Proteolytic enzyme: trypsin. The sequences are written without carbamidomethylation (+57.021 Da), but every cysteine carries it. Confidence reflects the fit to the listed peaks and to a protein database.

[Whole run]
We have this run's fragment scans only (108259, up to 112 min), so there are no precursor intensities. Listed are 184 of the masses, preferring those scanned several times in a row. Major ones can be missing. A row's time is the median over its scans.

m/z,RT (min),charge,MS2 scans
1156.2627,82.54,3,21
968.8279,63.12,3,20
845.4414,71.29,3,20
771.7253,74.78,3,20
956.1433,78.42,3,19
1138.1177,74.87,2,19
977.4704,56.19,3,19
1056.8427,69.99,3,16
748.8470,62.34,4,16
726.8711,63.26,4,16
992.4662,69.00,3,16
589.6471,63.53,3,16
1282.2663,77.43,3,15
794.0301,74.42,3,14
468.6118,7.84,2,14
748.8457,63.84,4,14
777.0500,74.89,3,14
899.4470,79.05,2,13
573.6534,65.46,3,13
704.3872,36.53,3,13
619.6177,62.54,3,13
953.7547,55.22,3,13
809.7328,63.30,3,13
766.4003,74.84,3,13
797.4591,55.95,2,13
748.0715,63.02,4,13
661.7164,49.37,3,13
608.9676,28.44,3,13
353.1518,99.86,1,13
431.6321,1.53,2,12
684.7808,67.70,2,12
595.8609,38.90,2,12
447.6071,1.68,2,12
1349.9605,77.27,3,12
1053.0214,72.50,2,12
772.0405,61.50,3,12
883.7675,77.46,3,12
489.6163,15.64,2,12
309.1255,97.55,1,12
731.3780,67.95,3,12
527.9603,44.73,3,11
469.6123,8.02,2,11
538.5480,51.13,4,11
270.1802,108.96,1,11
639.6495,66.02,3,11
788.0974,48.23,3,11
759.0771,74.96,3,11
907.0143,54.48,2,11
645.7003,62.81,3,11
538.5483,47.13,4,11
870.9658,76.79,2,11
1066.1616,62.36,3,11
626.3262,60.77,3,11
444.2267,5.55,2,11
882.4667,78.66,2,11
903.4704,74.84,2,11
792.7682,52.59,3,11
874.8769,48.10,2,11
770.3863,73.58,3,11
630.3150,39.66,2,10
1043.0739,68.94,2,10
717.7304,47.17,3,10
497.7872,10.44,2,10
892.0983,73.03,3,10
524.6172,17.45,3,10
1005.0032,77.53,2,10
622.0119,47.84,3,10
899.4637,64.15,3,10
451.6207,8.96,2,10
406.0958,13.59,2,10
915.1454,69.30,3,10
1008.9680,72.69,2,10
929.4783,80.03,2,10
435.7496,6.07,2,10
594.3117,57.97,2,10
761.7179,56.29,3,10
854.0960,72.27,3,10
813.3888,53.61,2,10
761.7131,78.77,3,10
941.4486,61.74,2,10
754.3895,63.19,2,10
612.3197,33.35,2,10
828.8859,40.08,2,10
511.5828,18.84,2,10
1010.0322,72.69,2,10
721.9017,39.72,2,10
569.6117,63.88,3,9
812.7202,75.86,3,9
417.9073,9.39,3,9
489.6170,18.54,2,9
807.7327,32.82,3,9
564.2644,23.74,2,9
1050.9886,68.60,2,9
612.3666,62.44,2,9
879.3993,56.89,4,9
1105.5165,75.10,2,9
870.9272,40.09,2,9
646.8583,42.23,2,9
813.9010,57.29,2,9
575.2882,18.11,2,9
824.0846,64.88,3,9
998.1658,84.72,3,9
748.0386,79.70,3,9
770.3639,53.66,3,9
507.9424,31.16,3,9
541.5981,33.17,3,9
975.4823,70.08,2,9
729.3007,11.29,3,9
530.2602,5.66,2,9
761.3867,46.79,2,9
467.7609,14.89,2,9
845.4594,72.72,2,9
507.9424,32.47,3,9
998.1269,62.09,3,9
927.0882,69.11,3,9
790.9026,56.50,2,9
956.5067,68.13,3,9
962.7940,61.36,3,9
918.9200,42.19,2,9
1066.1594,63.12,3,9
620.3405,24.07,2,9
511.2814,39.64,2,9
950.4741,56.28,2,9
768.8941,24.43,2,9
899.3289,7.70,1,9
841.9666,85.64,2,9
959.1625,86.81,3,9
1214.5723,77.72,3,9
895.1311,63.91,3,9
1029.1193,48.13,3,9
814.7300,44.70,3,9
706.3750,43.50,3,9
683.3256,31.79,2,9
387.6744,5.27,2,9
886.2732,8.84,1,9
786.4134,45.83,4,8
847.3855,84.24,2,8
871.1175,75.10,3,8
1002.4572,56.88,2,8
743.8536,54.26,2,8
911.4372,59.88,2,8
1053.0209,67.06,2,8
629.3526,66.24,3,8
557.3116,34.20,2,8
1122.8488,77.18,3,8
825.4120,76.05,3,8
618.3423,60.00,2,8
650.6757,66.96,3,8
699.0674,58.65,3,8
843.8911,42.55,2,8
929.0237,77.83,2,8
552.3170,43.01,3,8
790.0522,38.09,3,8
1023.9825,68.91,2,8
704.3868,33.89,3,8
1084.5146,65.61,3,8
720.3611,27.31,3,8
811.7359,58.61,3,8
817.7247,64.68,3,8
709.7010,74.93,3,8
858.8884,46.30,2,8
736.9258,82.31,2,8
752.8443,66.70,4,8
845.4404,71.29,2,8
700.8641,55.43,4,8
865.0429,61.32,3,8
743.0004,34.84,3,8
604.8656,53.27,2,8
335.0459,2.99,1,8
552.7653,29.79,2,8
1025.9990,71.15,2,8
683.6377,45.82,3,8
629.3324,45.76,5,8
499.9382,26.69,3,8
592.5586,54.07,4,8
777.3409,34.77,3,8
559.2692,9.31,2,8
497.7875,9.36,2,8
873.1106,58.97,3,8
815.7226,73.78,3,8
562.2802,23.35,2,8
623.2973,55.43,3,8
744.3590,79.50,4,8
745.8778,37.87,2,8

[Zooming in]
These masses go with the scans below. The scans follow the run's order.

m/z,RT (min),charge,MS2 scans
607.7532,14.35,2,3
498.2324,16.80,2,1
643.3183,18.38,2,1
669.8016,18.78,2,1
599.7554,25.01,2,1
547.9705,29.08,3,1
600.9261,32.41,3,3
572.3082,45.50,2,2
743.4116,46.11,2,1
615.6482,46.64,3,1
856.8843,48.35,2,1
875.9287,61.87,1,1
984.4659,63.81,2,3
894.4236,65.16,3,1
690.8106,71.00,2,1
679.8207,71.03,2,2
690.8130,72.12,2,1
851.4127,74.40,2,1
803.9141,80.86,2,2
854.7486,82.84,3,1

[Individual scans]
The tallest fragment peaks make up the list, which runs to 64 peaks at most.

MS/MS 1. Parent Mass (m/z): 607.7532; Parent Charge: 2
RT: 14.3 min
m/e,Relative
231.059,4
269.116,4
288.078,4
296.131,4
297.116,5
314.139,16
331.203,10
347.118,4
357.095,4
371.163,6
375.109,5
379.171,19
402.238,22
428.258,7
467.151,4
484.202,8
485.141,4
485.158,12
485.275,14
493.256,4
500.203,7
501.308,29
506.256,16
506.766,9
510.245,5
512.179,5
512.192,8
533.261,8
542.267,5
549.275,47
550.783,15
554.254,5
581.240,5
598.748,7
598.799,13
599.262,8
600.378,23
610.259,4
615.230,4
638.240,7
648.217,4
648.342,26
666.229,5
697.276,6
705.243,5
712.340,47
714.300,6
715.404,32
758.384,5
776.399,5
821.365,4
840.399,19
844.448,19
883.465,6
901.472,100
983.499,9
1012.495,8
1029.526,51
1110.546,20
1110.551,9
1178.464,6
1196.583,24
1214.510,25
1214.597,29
Sequence: DDGSQYGLGM[Oxidation]R
Confidence in the match: near certain, 99%
Not ruled out: none
What each peak is: y3 at 379.171, y5 at 549.275, y6 at 712.340, y7 at 840.399, b2 at 231.059, b3 at 288.078, b4 at 375.109, b6 at 666.229, y4-CH4SO at 428.258, y5-CH4SO at 485.275, y6-CH4SO at 648.342, y7-CH4SO at 776.399, b4-H2O at 357.095, b5-H2O at 485.158, b6-H2O at 648.217, b7-H2O at 705.243, a4 at 347.118, parent-H2O^2+ at 598.748

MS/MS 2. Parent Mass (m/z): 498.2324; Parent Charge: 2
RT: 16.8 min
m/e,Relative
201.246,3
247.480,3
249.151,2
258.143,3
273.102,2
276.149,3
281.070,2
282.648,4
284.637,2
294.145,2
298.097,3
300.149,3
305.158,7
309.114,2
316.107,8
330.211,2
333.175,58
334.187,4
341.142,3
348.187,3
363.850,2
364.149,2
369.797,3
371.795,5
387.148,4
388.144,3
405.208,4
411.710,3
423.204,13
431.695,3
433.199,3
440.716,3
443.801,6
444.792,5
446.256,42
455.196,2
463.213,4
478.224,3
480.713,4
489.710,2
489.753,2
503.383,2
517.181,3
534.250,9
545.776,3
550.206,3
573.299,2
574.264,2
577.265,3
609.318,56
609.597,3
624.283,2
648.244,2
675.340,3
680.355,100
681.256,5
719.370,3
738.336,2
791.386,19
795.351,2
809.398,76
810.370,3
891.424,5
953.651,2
Sequence: DAEAYLGEK
Confidence in the match: near certain, 99%
Not ruled out: none
What each peak is: y2 at 276.149, y3 at 333.175, y4 at 446.256, y5 at 609.318, y5^2+ at 305.158, y6 at 680.355, y7 at 809.398, y7^2+ at 405.208, y8^2+ at 440.716, b3 at 316.107, b4 at 387.148, b5 at 550.206, y2-H2O at 258.143, y7-H2O at 791.386, b3-H2O at 298.097, int(AYL) at 348.187, int(EAY) at 364.149, int(YLGE) at 463.213

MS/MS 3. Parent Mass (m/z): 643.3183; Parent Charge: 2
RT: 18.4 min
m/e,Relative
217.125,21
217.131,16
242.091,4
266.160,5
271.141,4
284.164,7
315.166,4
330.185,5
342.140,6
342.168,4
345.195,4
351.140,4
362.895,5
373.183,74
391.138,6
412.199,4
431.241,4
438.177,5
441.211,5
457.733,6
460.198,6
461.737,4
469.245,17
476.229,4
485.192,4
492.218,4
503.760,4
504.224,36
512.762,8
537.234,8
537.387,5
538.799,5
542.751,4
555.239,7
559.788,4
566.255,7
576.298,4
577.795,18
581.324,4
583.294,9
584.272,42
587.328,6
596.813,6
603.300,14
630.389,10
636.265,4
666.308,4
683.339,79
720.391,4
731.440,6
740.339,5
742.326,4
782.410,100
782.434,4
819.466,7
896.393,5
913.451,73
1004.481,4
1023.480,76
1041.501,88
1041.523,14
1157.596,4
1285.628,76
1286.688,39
Sequence: MIQMVVDNAHK
Confidence in the match: near certain, 99%
Not ruled out: none
What each peak is: y2 at 284.164, y4 at 469.245, y5 at 584.272, y6 at 683.339, y6^2+ at 342.168, y7 at 782.410, y8 at 913.451, y9 at 1041.523, y10^2+ at 577.795, b3 at 373.183, b4 at 504.224, b5 at 603.300, y2-H2O at 266.160, y5-H2O at 566.255, y6-NH3 at 666.308, y9-H2O at 1023.480, a2 at 217.131, a3 at 345.195, a4 at 476.229, parent at 1285.628

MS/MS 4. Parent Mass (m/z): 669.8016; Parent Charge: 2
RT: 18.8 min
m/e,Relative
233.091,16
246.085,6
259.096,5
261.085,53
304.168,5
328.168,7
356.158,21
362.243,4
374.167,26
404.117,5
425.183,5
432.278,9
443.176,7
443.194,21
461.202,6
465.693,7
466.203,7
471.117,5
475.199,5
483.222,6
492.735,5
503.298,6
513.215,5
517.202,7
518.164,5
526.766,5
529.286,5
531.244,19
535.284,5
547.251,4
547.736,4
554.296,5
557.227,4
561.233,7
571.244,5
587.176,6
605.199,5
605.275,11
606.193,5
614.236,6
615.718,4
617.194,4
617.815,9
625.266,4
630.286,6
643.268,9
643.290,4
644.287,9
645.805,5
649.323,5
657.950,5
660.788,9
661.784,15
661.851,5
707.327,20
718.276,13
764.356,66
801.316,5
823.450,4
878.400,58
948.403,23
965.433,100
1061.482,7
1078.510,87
Sequence: EMISNGCDAITK
Confidence in the match: near certain, 99%
Not ruled out: none
What each peak is: y4 at 432.278, y6 at 707.327, y7 at 764.356, y8 at 878.400, y9 at 965.433, y9^2+ at 483.222, y10 at 1078.510, y11^2+ at 605.275, b2 at 261.085, b3 at 374.167, b4 at 461.202, y5-H2O at 529.286, y9-NH3 at 948.403, y10-NH3 at 1061.482, y10-NH3^2+ at 531.244, b3-H2O at 356.158, b4-H2O at 443.194, b5-H2O at 557.227, a2 at 233.091, parent-H2O^2+ at 660.788, int(GCDA) at 404.117

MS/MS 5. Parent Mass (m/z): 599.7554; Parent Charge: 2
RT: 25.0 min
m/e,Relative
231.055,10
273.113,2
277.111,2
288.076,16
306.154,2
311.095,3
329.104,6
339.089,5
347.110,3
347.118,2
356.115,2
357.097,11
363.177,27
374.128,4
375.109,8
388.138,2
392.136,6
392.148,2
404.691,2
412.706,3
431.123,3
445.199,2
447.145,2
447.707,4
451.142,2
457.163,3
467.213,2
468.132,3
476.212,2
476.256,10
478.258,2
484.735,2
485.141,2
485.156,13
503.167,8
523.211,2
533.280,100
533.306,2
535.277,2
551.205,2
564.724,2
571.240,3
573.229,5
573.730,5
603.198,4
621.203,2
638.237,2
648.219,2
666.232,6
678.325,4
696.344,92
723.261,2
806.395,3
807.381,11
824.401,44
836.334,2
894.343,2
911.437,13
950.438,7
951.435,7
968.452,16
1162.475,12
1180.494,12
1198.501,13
Compared with scan 1, this peptide measures about 16.00 Da lighter. Recurring here: scan 1's b2, b3, b4 and b6. Shifted by that mass: that scan's y3 to 363.177, y5 to 533.280, y6 to 696.344, y7 to 824.401.
Sequence: DDGSQYGLGMR
Confidence in the match: near certain, 99%
Not ruled out: none
What each peak is: y2 at 306.154, y3 at 363.177, y4 at 476.256, y5 at 533.280, y6 at 696.344, y7 at 824.401, y7^2+ at 412.706, y8 at 911.437, y9 at 968.452, y9^2+ at 484.735, b2 at 231.055, b3 at 288.076, b4 at 375.109, b5 at 503.167, b6 at 666.232, b7 at 723.261, b8 at 836.334, y7-NH3 at 807.381, y8-NH3^2+ at 447.707, y9-H2O at 950.438, y9-NH3 at 951.435, y9-NH3^2+ at 476.212, b4-H2O at 357.097, b5-H2O at 485.156, b6-H2O at 648.219, a4 at 347.118, a6 at 638.237, parent at 1198.501

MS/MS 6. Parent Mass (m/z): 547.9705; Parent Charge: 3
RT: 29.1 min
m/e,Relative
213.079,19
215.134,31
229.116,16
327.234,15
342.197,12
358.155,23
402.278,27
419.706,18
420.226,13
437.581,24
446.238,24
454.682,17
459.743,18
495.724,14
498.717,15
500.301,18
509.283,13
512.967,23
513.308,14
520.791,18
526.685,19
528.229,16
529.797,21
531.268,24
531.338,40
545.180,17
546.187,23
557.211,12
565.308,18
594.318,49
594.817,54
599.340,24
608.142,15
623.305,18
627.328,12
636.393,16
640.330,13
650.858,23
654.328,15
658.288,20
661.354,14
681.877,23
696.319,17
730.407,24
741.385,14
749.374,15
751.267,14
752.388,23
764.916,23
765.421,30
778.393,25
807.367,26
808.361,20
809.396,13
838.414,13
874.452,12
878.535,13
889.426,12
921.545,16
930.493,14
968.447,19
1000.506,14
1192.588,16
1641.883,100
Sequence: none found

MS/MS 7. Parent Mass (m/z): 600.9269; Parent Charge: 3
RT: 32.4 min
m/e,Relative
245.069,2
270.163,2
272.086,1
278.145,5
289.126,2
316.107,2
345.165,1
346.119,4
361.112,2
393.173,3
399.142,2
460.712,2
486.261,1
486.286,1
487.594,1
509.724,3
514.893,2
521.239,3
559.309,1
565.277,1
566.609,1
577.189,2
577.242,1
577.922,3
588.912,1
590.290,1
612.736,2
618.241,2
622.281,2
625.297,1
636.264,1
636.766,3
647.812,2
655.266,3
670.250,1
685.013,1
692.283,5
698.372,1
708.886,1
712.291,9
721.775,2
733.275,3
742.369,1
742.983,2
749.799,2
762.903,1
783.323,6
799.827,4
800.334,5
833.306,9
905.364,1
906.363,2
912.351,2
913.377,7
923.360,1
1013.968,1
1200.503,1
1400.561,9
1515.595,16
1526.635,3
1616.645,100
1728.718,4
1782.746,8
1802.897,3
Sequence: AITDEACKEAGFDDMK
Confidence in the match: near certain, 99%
Not ruled out: none
What each peak is: y2 at 278.145, y3 at 393.173, y5 at 655.266, y6 at 712.291, y7 at 783.323, y8 at 912.351, y10 at 1200.503, y11^2+ at 636.264, y12 at 1400.561, y13 at 1515.595, y14 at 1616.645, y15^3+ at 577.242, b9^2+ at 509.724, y12-NH3^2+ at 692.283, y13-NH3^2+ at 749.799, y14-H2O^2+ at 799.827, int(TDE) at 346.119, int(EAC) at 361.112, y14-H2O^2+ isotope at 800.334

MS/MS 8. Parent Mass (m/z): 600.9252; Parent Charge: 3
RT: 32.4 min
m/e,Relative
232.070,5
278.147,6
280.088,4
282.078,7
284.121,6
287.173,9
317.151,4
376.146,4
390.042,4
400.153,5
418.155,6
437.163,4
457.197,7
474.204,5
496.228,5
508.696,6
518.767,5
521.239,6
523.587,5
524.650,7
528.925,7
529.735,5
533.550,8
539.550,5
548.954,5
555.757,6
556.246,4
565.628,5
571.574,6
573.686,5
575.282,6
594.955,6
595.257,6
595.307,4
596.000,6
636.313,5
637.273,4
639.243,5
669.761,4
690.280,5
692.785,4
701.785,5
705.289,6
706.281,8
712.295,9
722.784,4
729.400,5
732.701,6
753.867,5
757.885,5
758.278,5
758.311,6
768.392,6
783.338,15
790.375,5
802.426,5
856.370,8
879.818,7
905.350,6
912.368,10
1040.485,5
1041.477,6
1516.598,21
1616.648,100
Same precursor as scan 7 and at about the same time. Shared peaks include that scan's y6, y7, y8 and y14.
Sequence: AITDEACKEAGFDDMK
Confidence in the match: very likely, 85%
Not ruled out: none
What each peak is: y6 at 712.295, y7 at 783.338, y8 at 912.368, y9 at 1040.485, y13^2+ at 758.311, y14 at 1616.648, y3-NH3 at 376.146, y5-H2O at 637.273, y15-H2O^2+ at 856.370, parent-NH3^3+ at 595.257

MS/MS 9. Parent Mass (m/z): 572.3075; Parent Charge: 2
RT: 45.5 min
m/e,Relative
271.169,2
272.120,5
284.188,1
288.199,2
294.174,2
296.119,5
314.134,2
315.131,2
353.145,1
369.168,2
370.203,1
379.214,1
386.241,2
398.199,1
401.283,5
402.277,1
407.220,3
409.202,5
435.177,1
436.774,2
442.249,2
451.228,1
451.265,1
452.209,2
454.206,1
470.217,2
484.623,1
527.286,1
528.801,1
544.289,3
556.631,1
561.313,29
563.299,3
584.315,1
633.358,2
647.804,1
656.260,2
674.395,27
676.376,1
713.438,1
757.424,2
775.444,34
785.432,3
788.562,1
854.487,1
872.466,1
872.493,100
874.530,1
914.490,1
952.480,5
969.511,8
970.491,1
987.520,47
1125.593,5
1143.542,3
Sequence: GVDPTLCIIR
Confidence in the match: near certain, 99%
Not ruled out: none
What each peak is: y2 at 288.199, y3 at 401.283, y4 at 561.313, y5 at 674.395, y6 at 775.444, y7 at 872.493, y8 at 987.520, b3 at 272.120, b4 at 369.168, b5 at 470.217, b9 at 969.511, y2-NH3 at 271.169, y4-NH3 at 544.289, y6-H2O at 757.424, y6-H2O^2+ at 379.214, y7-H2O at 854.487, y8-NH3 at 970.491, b5-H2O at 452.209, parent-H2O^2+ at 563.299, int(DPT-H2O) at 296.119, int(DPT) at 314.134

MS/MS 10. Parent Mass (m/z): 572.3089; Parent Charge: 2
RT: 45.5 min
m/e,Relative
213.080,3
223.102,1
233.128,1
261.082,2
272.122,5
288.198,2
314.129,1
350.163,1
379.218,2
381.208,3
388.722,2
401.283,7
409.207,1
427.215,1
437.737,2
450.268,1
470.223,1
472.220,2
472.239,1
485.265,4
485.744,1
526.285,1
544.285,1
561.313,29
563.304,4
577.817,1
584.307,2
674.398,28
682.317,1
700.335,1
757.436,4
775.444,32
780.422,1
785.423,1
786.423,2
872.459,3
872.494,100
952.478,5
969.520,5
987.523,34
The same precursor as scan 9 and at about the same time. Recurring here: that scan's b5, y2, y3, y4, y5, y6, y7 and y8.
Sequence: GVDPTLCIIR
Confidence in the match: near certain, 99%
Not ruled out: none
What each peak is: y2 at 288.198, y3 at 401.283, y4 at 561.313, y5 at 674.398, y6 at 775.444, y7 at 872.494, y8 at 987.523, b3 at 272.122, b5 at 470.223, y4-NH3 at 544.285, y6-H2O at 757.436, y6-H2O^2+ at 379.218, y8-H2O at 969.520, y8-H2O^2+ at 485.265, parent-H2O^2+ at 563.304, int(DPTL) at 427.215, int(PTLC) at 472.220

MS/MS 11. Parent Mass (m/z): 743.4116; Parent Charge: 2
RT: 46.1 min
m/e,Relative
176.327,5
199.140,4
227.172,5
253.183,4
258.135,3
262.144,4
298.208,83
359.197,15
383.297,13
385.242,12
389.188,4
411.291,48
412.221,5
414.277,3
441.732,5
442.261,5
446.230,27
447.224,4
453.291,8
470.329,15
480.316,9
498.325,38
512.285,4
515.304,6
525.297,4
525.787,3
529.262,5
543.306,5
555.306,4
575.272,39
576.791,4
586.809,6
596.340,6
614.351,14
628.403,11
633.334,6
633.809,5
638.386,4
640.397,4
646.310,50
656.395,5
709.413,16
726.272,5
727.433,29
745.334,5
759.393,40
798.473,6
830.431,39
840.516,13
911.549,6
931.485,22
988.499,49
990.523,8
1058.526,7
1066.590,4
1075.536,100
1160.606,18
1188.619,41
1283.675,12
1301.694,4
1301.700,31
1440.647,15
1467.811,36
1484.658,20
Sequence: AILISGTALAESPSR
Confidence in the match: near certain, 99%
Not ruled out: none
What each peak is: y2 at 262.144, y3 at 359.197, y4 at 446.230, y5 at 575.272, y6 at 646.310, y7 at 759.393, y8 at 830.431, y9 at 931.485, y10 at 988.499, y11 at 1075.536, y12 at 1188.619, y13 at 1301.700, b3 at 298.208, b4 at 411.291, b5 at 498.325, b7 at 656.395, b8 at 727.433, b9 at 840.516, b10 at 911.549, y11-NH3 at 1058.526, y11-H2O^2+ at 529.262, y13-H2O at 1283.675, b5-H2O at 480.316, b7-H2O at 638.386, b8-H2O at 709.413, a4 at 383.297, a5 at 470.329, int(IL) at 227.172

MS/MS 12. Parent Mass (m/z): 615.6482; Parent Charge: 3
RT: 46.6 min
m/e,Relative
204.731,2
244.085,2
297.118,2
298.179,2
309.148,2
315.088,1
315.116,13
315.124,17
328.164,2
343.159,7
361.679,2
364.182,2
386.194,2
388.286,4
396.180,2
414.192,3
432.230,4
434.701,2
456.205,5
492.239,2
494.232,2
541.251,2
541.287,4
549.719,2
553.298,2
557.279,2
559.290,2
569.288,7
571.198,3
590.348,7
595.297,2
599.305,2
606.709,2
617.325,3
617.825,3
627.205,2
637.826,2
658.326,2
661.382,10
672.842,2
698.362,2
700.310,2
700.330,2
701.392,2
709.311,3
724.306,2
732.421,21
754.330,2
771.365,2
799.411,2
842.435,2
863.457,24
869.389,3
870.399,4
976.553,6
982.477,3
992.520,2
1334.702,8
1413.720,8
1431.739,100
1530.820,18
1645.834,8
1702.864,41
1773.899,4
Sequence: AAGDVPTQEIMAASDKLK
Confidence in the match: near certain, 99%
Not ruled out: none
What each peak is: y3 at 388.286, y5 at 590.348, y6 at 661.382, y7 at 732.421, y8 at 863.457, y8^2+ at 432.230, y9 at 976.553, y10^2+ at 553.298, y11^2+ at 617.325, y12 at 1334.702, y13 at 1431.739, y14 at 1530.820, y15 at 1645.834, y16 at 1702.864, y17 at 1773.899, b4 at 315.124, b5 at 414.192, b9 at 869.389, b10 at 982.477, y13-H2O at 1413.720, b4-H2O at 297.118, b5-H2O at 396.180, int(AGDV) at 343.159, int(PTQE) at 456.205, int(PTQEI) at 569.288, int(PTQEIM) at 700.330, y11^2+ isotope at 617.825

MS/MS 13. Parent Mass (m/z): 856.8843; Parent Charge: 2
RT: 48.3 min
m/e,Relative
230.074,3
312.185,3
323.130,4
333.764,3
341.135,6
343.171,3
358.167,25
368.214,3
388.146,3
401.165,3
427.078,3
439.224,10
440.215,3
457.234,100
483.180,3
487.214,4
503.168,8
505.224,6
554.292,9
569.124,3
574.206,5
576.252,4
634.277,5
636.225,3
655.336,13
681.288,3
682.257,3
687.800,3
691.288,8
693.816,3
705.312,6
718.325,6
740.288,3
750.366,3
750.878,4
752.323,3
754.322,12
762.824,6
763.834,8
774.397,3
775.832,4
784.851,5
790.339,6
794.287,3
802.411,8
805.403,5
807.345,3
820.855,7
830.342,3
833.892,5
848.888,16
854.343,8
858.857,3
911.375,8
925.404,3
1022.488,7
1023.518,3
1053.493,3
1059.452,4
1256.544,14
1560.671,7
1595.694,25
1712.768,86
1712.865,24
Sequence: DNKVPTFGYDANSDAV
Confidence in the match: near certain, 99%
Not ruled out: none
What each peak is: y5 at 505.224, y6 at 576.252, y7 at 691.288, y8 at 854.343, y9 at 911.375, y12 at 1256.544, b2 at 230.074, b3 at 358.167, b4 at 457.234, b5 at 554.292, b6 at 655.336, b7 at 802.411, b9 at 1022.488, b13^2+ at 705.312, b14^2+ at 762.824, b15 at 1595.694, y5-H2O at 487.214, b4-H2O at 439.224, b4-NH3 at 440.215, b14-NH3^2+ at 754.322, parent at 1712.768, int(DANS) at 388.146, int(FGYD) at 483.180, int(PTFGYD) at 681.288

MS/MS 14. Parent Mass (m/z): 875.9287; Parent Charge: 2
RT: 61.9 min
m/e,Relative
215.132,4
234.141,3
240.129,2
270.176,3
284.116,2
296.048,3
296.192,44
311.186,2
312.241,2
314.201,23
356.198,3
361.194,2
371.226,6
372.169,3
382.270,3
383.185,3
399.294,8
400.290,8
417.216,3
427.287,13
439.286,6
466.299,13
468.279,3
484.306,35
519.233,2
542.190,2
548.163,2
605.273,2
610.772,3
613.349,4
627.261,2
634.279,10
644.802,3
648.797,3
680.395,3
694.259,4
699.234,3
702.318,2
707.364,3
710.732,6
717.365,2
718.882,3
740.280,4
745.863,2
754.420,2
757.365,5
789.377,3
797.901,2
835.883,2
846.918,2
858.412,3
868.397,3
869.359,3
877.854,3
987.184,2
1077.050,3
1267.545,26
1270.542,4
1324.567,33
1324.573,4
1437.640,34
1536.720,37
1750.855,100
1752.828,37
Sequence: ITVIGPEVDEMEFGSK
Confidence in the match: very likely, 90%
Not ruled out: none
What each peak is: y2 at 234.141, y11 at 1267.545, y11^2+ at 634.279, y12 at 1324.573, y13 at 1437.640, y14 at 1536.720, b3 at 314.201, b4 at 427.287, b5 at 484.306, b3-H2O at 296.192, b5-H2O at 466.299, a4 at 399.294, int(VIG) at 270.176, int(TVIG) at 371.226, int(GPEV) at 383.185

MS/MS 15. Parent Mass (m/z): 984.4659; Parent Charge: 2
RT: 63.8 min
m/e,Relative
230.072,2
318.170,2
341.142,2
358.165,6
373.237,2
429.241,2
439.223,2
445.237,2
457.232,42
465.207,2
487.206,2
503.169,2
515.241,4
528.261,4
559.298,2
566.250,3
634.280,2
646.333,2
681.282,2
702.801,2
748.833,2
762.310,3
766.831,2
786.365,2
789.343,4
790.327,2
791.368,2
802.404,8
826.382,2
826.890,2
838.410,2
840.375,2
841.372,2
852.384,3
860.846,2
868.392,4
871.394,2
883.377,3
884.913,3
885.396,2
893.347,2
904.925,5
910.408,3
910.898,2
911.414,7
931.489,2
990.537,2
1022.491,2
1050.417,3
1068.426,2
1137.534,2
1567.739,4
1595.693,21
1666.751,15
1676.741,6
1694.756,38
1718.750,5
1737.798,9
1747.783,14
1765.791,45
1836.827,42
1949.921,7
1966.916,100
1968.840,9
Against scan 13, the neutral mass is about 255.16 Da heavier. The peaks in common include that scan's b2, b3, b4, b7, b9 and b15.
Sequence: DNKVPTFGYDANSDAVAAI
Confidence in the match: near certain, 99%
Not ruled out: none
What each peak is: y4 at 373.237, y6 at 559.298, y7 at 646.333, b2 at 230.072, b3 at 358.165, b4 at 457.232, b7 at 802.404, b9 at 1022.491, b10 at 1137.534, b15 at 1595.693, b16 at 1694.756, b17 at 1765.791, b18 at 1836.827, b3-NH3 at 341.142, b4-H2O at 439.223, b15-H2O^2+ at 789.343, b16-H2O at 1676.741, b17-H2O at 1747.783, b18-NH3^2+ at 910.408, a4 at 429.241, a16 at 1666.751, a17 at 1737.798, int(PTFGYD) at 681.282

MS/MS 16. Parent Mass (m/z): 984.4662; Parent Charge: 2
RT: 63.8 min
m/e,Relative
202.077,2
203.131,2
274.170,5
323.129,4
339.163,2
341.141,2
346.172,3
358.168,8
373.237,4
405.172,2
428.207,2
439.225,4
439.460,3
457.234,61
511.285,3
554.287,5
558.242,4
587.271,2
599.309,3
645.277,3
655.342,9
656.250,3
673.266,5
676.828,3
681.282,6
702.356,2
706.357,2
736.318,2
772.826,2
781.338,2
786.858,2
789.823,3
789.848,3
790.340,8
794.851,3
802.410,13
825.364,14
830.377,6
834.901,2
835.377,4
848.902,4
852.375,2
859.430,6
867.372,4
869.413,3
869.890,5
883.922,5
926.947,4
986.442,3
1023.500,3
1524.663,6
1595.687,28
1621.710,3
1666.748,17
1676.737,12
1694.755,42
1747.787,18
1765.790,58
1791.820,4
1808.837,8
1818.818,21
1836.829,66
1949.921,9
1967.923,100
Same precursor as scan 15 and at about the same time. The peaks in common include that scan's b3, b4, b7, b15, b16, b17, b18 and y4.
Sequence: DNKVPTFGYDANSDAVAAI
Confidence in the match: near certain, 99%
Not ruled out: none
What each peak is: y3 at 274.170, y4 at 373.237, y18^2+ at 926.947, b3 at 358.168, b4 at 457.234, b5 at 554.287, b6 at 655.342, b7 at 802.410, b8 at 859.430, b14 at 1524.663, b15 at 1595.687, b16 at 1694.755, b17 at 1765.790, b18 at 1836.829, b3-NH3 at 341.141, b4-H2O at 439.225, b15-NH3^2+ at 789.848, b16-H2O at 1676.737, b17-H2O at 1747.787, b18-H2O at 1818.818, a2 at 202.077, a18 at 1808.837, parent at 1967.923, int(PTF) at 346.172, int(PTFGYD) at 681.282

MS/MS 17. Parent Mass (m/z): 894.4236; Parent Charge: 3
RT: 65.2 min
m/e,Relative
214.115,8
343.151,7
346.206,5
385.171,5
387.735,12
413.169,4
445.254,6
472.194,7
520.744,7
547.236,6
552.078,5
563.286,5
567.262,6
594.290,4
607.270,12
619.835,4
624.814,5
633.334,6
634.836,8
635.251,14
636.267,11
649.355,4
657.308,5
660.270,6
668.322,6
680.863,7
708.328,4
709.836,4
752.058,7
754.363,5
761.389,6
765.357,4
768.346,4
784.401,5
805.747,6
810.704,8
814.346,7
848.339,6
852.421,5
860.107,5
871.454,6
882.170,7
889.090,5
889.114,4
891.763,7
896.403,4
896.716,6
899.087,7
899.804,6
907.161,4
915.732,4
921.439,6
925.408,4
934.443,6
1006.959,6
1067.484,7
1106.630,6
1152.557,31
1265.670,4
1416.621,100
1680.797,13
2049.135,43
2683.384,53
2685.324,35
Sequence: not identified

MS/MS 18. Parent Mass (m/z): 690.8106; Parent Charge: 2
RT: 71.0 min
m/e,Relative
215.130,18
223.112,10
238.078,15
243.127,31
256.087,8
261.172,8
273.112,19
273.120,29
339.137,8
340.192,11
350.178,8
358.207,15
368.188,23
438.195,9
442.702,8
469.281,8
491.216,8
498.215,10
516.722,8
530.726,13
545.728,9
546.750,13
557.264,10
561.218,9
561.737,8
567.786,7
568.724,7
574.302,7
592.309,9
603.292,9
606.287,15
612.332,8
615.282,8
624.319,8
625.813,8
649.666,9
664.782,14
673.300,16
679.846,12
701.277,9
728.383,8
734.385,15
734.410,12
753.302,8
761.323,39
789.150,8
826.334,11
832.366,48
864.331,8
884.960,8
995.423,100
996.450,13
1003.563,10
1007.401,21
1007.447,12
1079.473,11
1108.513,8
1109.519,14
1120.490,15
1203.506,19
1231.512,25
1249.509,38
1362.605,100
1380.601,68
Sequence: GNTLYADSYLEI, carrying a sodium ion in place of a proton (+21.982 Da) at an undetermined site
Confidence in the match: very likely, 90%
Not ruled out: none
What each peak is: y5 at 624.319, y6 at 761.323, y7 at 832.366, y8 at 995.423, y9 at 1108.513, b3 at 273.120, b9 at 1007.401, b10 at 1120.490, b11 at 1249.509, b3-NH3 at 256.087, b4-H2O at 368.188, b8-H2O at 826.334, b11-H2O at 1231.512

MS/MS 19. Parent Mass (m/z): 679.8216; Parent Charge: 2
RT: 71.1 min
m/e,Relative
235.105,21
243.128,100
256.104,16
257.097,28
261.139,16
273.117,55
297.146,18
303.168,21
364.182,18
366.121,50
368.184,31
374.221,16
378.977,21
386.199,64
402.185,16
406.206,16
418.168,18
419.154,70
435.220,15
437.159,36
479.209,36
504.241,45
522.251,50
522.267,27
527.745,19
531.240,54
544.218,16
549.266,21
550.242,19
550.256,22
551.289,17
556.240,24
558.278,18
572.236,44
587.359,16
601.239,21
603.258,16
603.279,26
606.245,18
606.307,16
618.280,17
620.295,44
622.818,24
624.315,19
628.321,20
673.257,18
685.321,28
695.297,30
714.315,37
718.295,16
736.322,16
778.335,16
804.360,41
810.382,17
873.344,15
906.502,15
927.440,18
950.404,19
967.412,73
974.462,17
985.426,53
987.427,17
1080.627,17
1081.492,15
Compared with scan 18, this peptide measures about 21.98 Da lighter. Shared peaks include scan 18's b3 and y5. Shifted by that mass: that scan's b9 to 985.426, y7 to 810.382.
Sequence: GNTLYADSYLEI
Confidence in the match: near certain, 99%
Not ruled out: none
What each peak is: y2 at 261.139, y3 at 374.221, y5 at 624.315, y7 at 810.382, b3 at 273.117, b4 at 386.199, b5 at 549.266, b6 at 620.295, b9 at 985.426, y2-H2O at 243.128, y5-H2O at 606.307, b4-H2O at 368.184, b5-H2O at 531.240, b6-NH3 at 603.279, b7-NH3 at 718.295, b8-H2O at 804.360, b9-H2O at 967.412, b10-NH3 at 1081.492, int(SYL) at 364.182, int(YADS) at 437.159, int(DSYL) at 479.209

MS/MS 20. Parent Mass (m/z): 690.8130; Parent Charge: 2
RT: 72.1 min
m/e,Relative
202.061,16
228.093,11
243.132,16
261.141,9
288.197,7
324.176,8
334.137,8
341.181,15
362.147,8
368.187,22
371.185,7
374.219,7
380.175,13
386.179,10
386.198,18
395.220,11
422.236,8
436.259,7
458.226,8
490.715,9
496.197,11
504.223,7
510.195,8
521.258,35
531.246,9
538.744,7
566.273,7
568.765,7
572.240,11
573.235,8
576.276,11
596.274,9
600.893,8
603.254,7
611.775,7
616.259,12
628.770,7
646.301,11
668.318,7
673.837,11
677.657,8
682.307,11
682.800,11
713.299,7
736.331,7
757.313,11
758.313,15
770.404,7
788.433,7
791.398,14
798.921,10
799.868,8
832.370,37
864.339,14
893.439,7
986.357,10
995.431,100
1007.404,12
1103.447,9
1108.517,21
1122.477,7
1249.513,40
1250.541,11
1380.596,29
The same precursor as scan 18. Recurring here: that scan's b9, b11, y7, y8 and y9.
Sequence: GNTLYADSYLEI, carrying a sodium ion in place of a proton (+21.982 Da) at an undetermined site
Confidence in the match: very likely, 90%
Not ruled out: none
What each peak is: y2 at 261.141, y7 at 832.370, y8 at 995.431, y9 at 1108.517, b4 at 386.198, b7 at 757.313, b9 at 1007.404, b11 at 1249.513, y2-H2O at 243.132, b4-H2O at 368.187, b5-H2O at 531.246, b10-NH3 at 1103.447, parent-NH3^2+ at 682.307

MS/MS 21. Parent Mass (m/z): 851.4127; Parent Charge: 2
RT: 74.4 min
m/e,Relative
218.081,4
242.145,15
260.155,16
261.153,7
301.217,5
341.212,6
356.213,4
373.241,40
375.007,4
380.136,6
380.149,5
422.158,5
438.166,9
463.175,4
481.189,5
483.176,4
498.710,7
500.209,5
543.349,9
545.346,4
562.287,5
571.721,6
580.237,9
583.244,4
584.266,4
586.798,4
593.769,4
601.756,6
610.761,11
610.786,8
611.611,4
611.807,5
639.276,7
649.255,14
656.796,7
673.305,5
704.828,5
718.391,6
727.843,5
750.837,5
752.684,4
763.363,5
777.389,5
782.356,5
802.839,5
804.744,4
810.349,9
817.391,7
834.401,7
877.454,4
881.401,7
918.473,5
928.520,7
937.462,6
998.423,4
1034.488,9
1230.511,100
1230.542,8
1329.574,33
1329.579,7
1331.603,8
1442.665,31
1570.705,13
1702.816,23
Sequence: GCNLHDLADYAVIQI
Confidence in the match: near certain, 99%
Not ruled out: none
What each peak is: y2 at 260.155, y3 at 373.241, y5 at 543.349, b7 at 810.349, b9^2+ at 498.710, b10^2+ at 580.237, b11 at 1230.511, b12 at 1329.579, b13 at 1442.665, b14 at 1570.705, y3-NH3 at 356.213, b10-NH3^2+ at 571.721, a7 at 782.356

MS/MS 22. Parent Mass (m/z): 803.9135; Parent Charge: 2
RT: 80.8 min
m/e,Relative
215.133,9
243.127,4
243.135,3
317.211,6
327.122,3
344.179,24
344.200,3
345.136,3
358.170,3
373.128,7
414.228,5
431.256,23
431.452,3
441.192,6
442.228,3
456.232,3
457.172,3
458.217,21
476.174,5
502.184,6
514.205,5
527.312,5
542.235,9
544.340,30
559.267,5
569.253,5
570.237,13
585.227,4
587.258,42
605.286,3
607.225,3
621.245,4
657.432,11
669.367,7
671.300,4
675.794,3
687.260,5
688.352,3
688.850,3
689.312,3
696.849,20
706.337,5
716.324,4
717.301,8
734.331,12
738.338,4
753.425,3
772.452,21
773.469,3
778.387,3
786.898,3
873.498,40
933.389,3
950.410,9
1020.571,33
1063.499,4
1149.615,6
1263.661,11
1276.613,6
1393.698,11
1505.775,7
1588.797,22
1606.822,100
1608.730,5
Sequence: TLENEFTDILNLGK
Confidence in the match: near certain, 99%
Not ruled out: none
What each peak is: y3 at 317.211, y4 at 431.256, y5 at 544.340, y6 at 657.432, y7 at 772.452, y8 at 873.498, y9 at 1020.571, y10 at 1149.615, y11 at 1263.661, y12^2+ at 696.849, y13 at 1505.775, b3 at 344.179, b4 at 458.217, b5 at 587.258, b6 at 734.331, b8 at 950.410, b9 at 1063.499, y4-NH3 at 414.228, y5-NH3 at 527.312, y12-NH3^2+ at 688.352, b4-NH3 at 441.192, b5-H2O at 569.253, b5-NH3 at 570.237, b6-H2O at 716.324, b6-NH3 at 717.301, b8-NH3 at 933.389, a5 at 559.267, a6 at 706.337, parent at 1606.822, y12-NH3^2+ isotope at 688.850

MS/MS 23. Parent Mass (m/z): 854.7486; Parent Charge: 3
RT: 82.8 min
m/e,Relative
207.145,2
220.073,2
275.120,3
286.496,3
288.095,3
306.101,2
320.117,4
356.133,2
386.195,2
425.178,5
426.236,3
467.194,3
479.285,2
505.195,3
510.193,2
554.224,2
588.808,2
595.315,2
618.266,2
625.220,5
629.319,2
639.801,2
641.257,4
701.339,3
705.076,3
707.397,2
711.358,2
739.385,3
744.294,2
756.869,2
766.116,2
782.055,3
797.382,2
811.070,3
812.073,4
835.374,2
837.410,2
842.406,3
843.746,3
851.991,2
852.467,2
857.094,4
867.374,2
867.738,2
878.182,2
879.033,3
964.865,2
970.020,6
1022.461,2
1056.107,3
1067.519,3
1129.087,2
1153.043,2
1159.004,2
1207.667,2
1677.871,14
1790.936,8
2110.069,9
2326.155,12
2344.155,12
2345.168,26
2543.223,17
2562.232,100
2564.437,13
Sequence: MSSFGDFISLSDVCDKDTALLIK
Confidence in the match: very likely, 90%
Not ruled out: none
What each peak is: y10^2+ at 588.808, y13^2+ at 739.385, y15 at 1677.871, y16 at 1790.936, y19 at 2110.069, y20^2+ at 1129.087, y21 at 2344.155, y21^3+ at 782.055, y22^3+ at 811.070, b5 at 510.193, b6 at 625.220, y21-H2O at 2326.155, b3-H2O at 288.095, b8-H2O at 867.374, parent at 2562.232, y21 isotope at 2345.168

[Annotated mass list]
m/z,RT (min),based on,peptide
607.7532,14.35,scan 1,DDGSQYGLGM[Oxidation]R
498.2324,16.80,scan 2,DAEAYLGEK
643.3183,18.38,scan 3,MIQMVVDNAHK
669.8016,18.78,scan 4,EMISNGCDAITK
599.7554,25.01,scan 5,DDGSQYGLGMR
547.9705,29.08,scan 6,not assigned
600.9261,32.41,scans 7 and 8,AITDEACKEAGFDDMK
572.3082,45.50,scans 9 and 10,GVDPTLCIIR
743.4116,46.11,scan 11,AILISGTALAESPSR
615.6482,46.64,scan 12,AAGDVPTQEIMAASDKLK
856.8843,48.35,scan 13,DNKVPTFGYDANSDAV
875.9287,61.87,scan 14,ITVIGPEVDEMEFGSK
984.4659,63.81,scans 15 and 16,DNKVPTFGYDANSDAVAAI
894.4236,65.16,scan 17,not assigned
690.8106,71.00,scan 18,"GNTLYADSYLEI and a sodium ion in place of a proton (+21.982 Da), position not fixed by the fragments"
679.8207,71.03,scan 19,GNTLYADSYLEI
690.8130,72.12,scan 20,GNTLYADSYLEI with a sodium ion in place of a proton (+21.982 Da); the site is not settled
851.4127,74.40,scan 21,GCNLHDLADYAVIQI
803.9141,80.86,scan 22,TLENEFTDILNLGK
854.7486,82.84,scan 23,MSSFGDFISLSDVCDKDTALLIK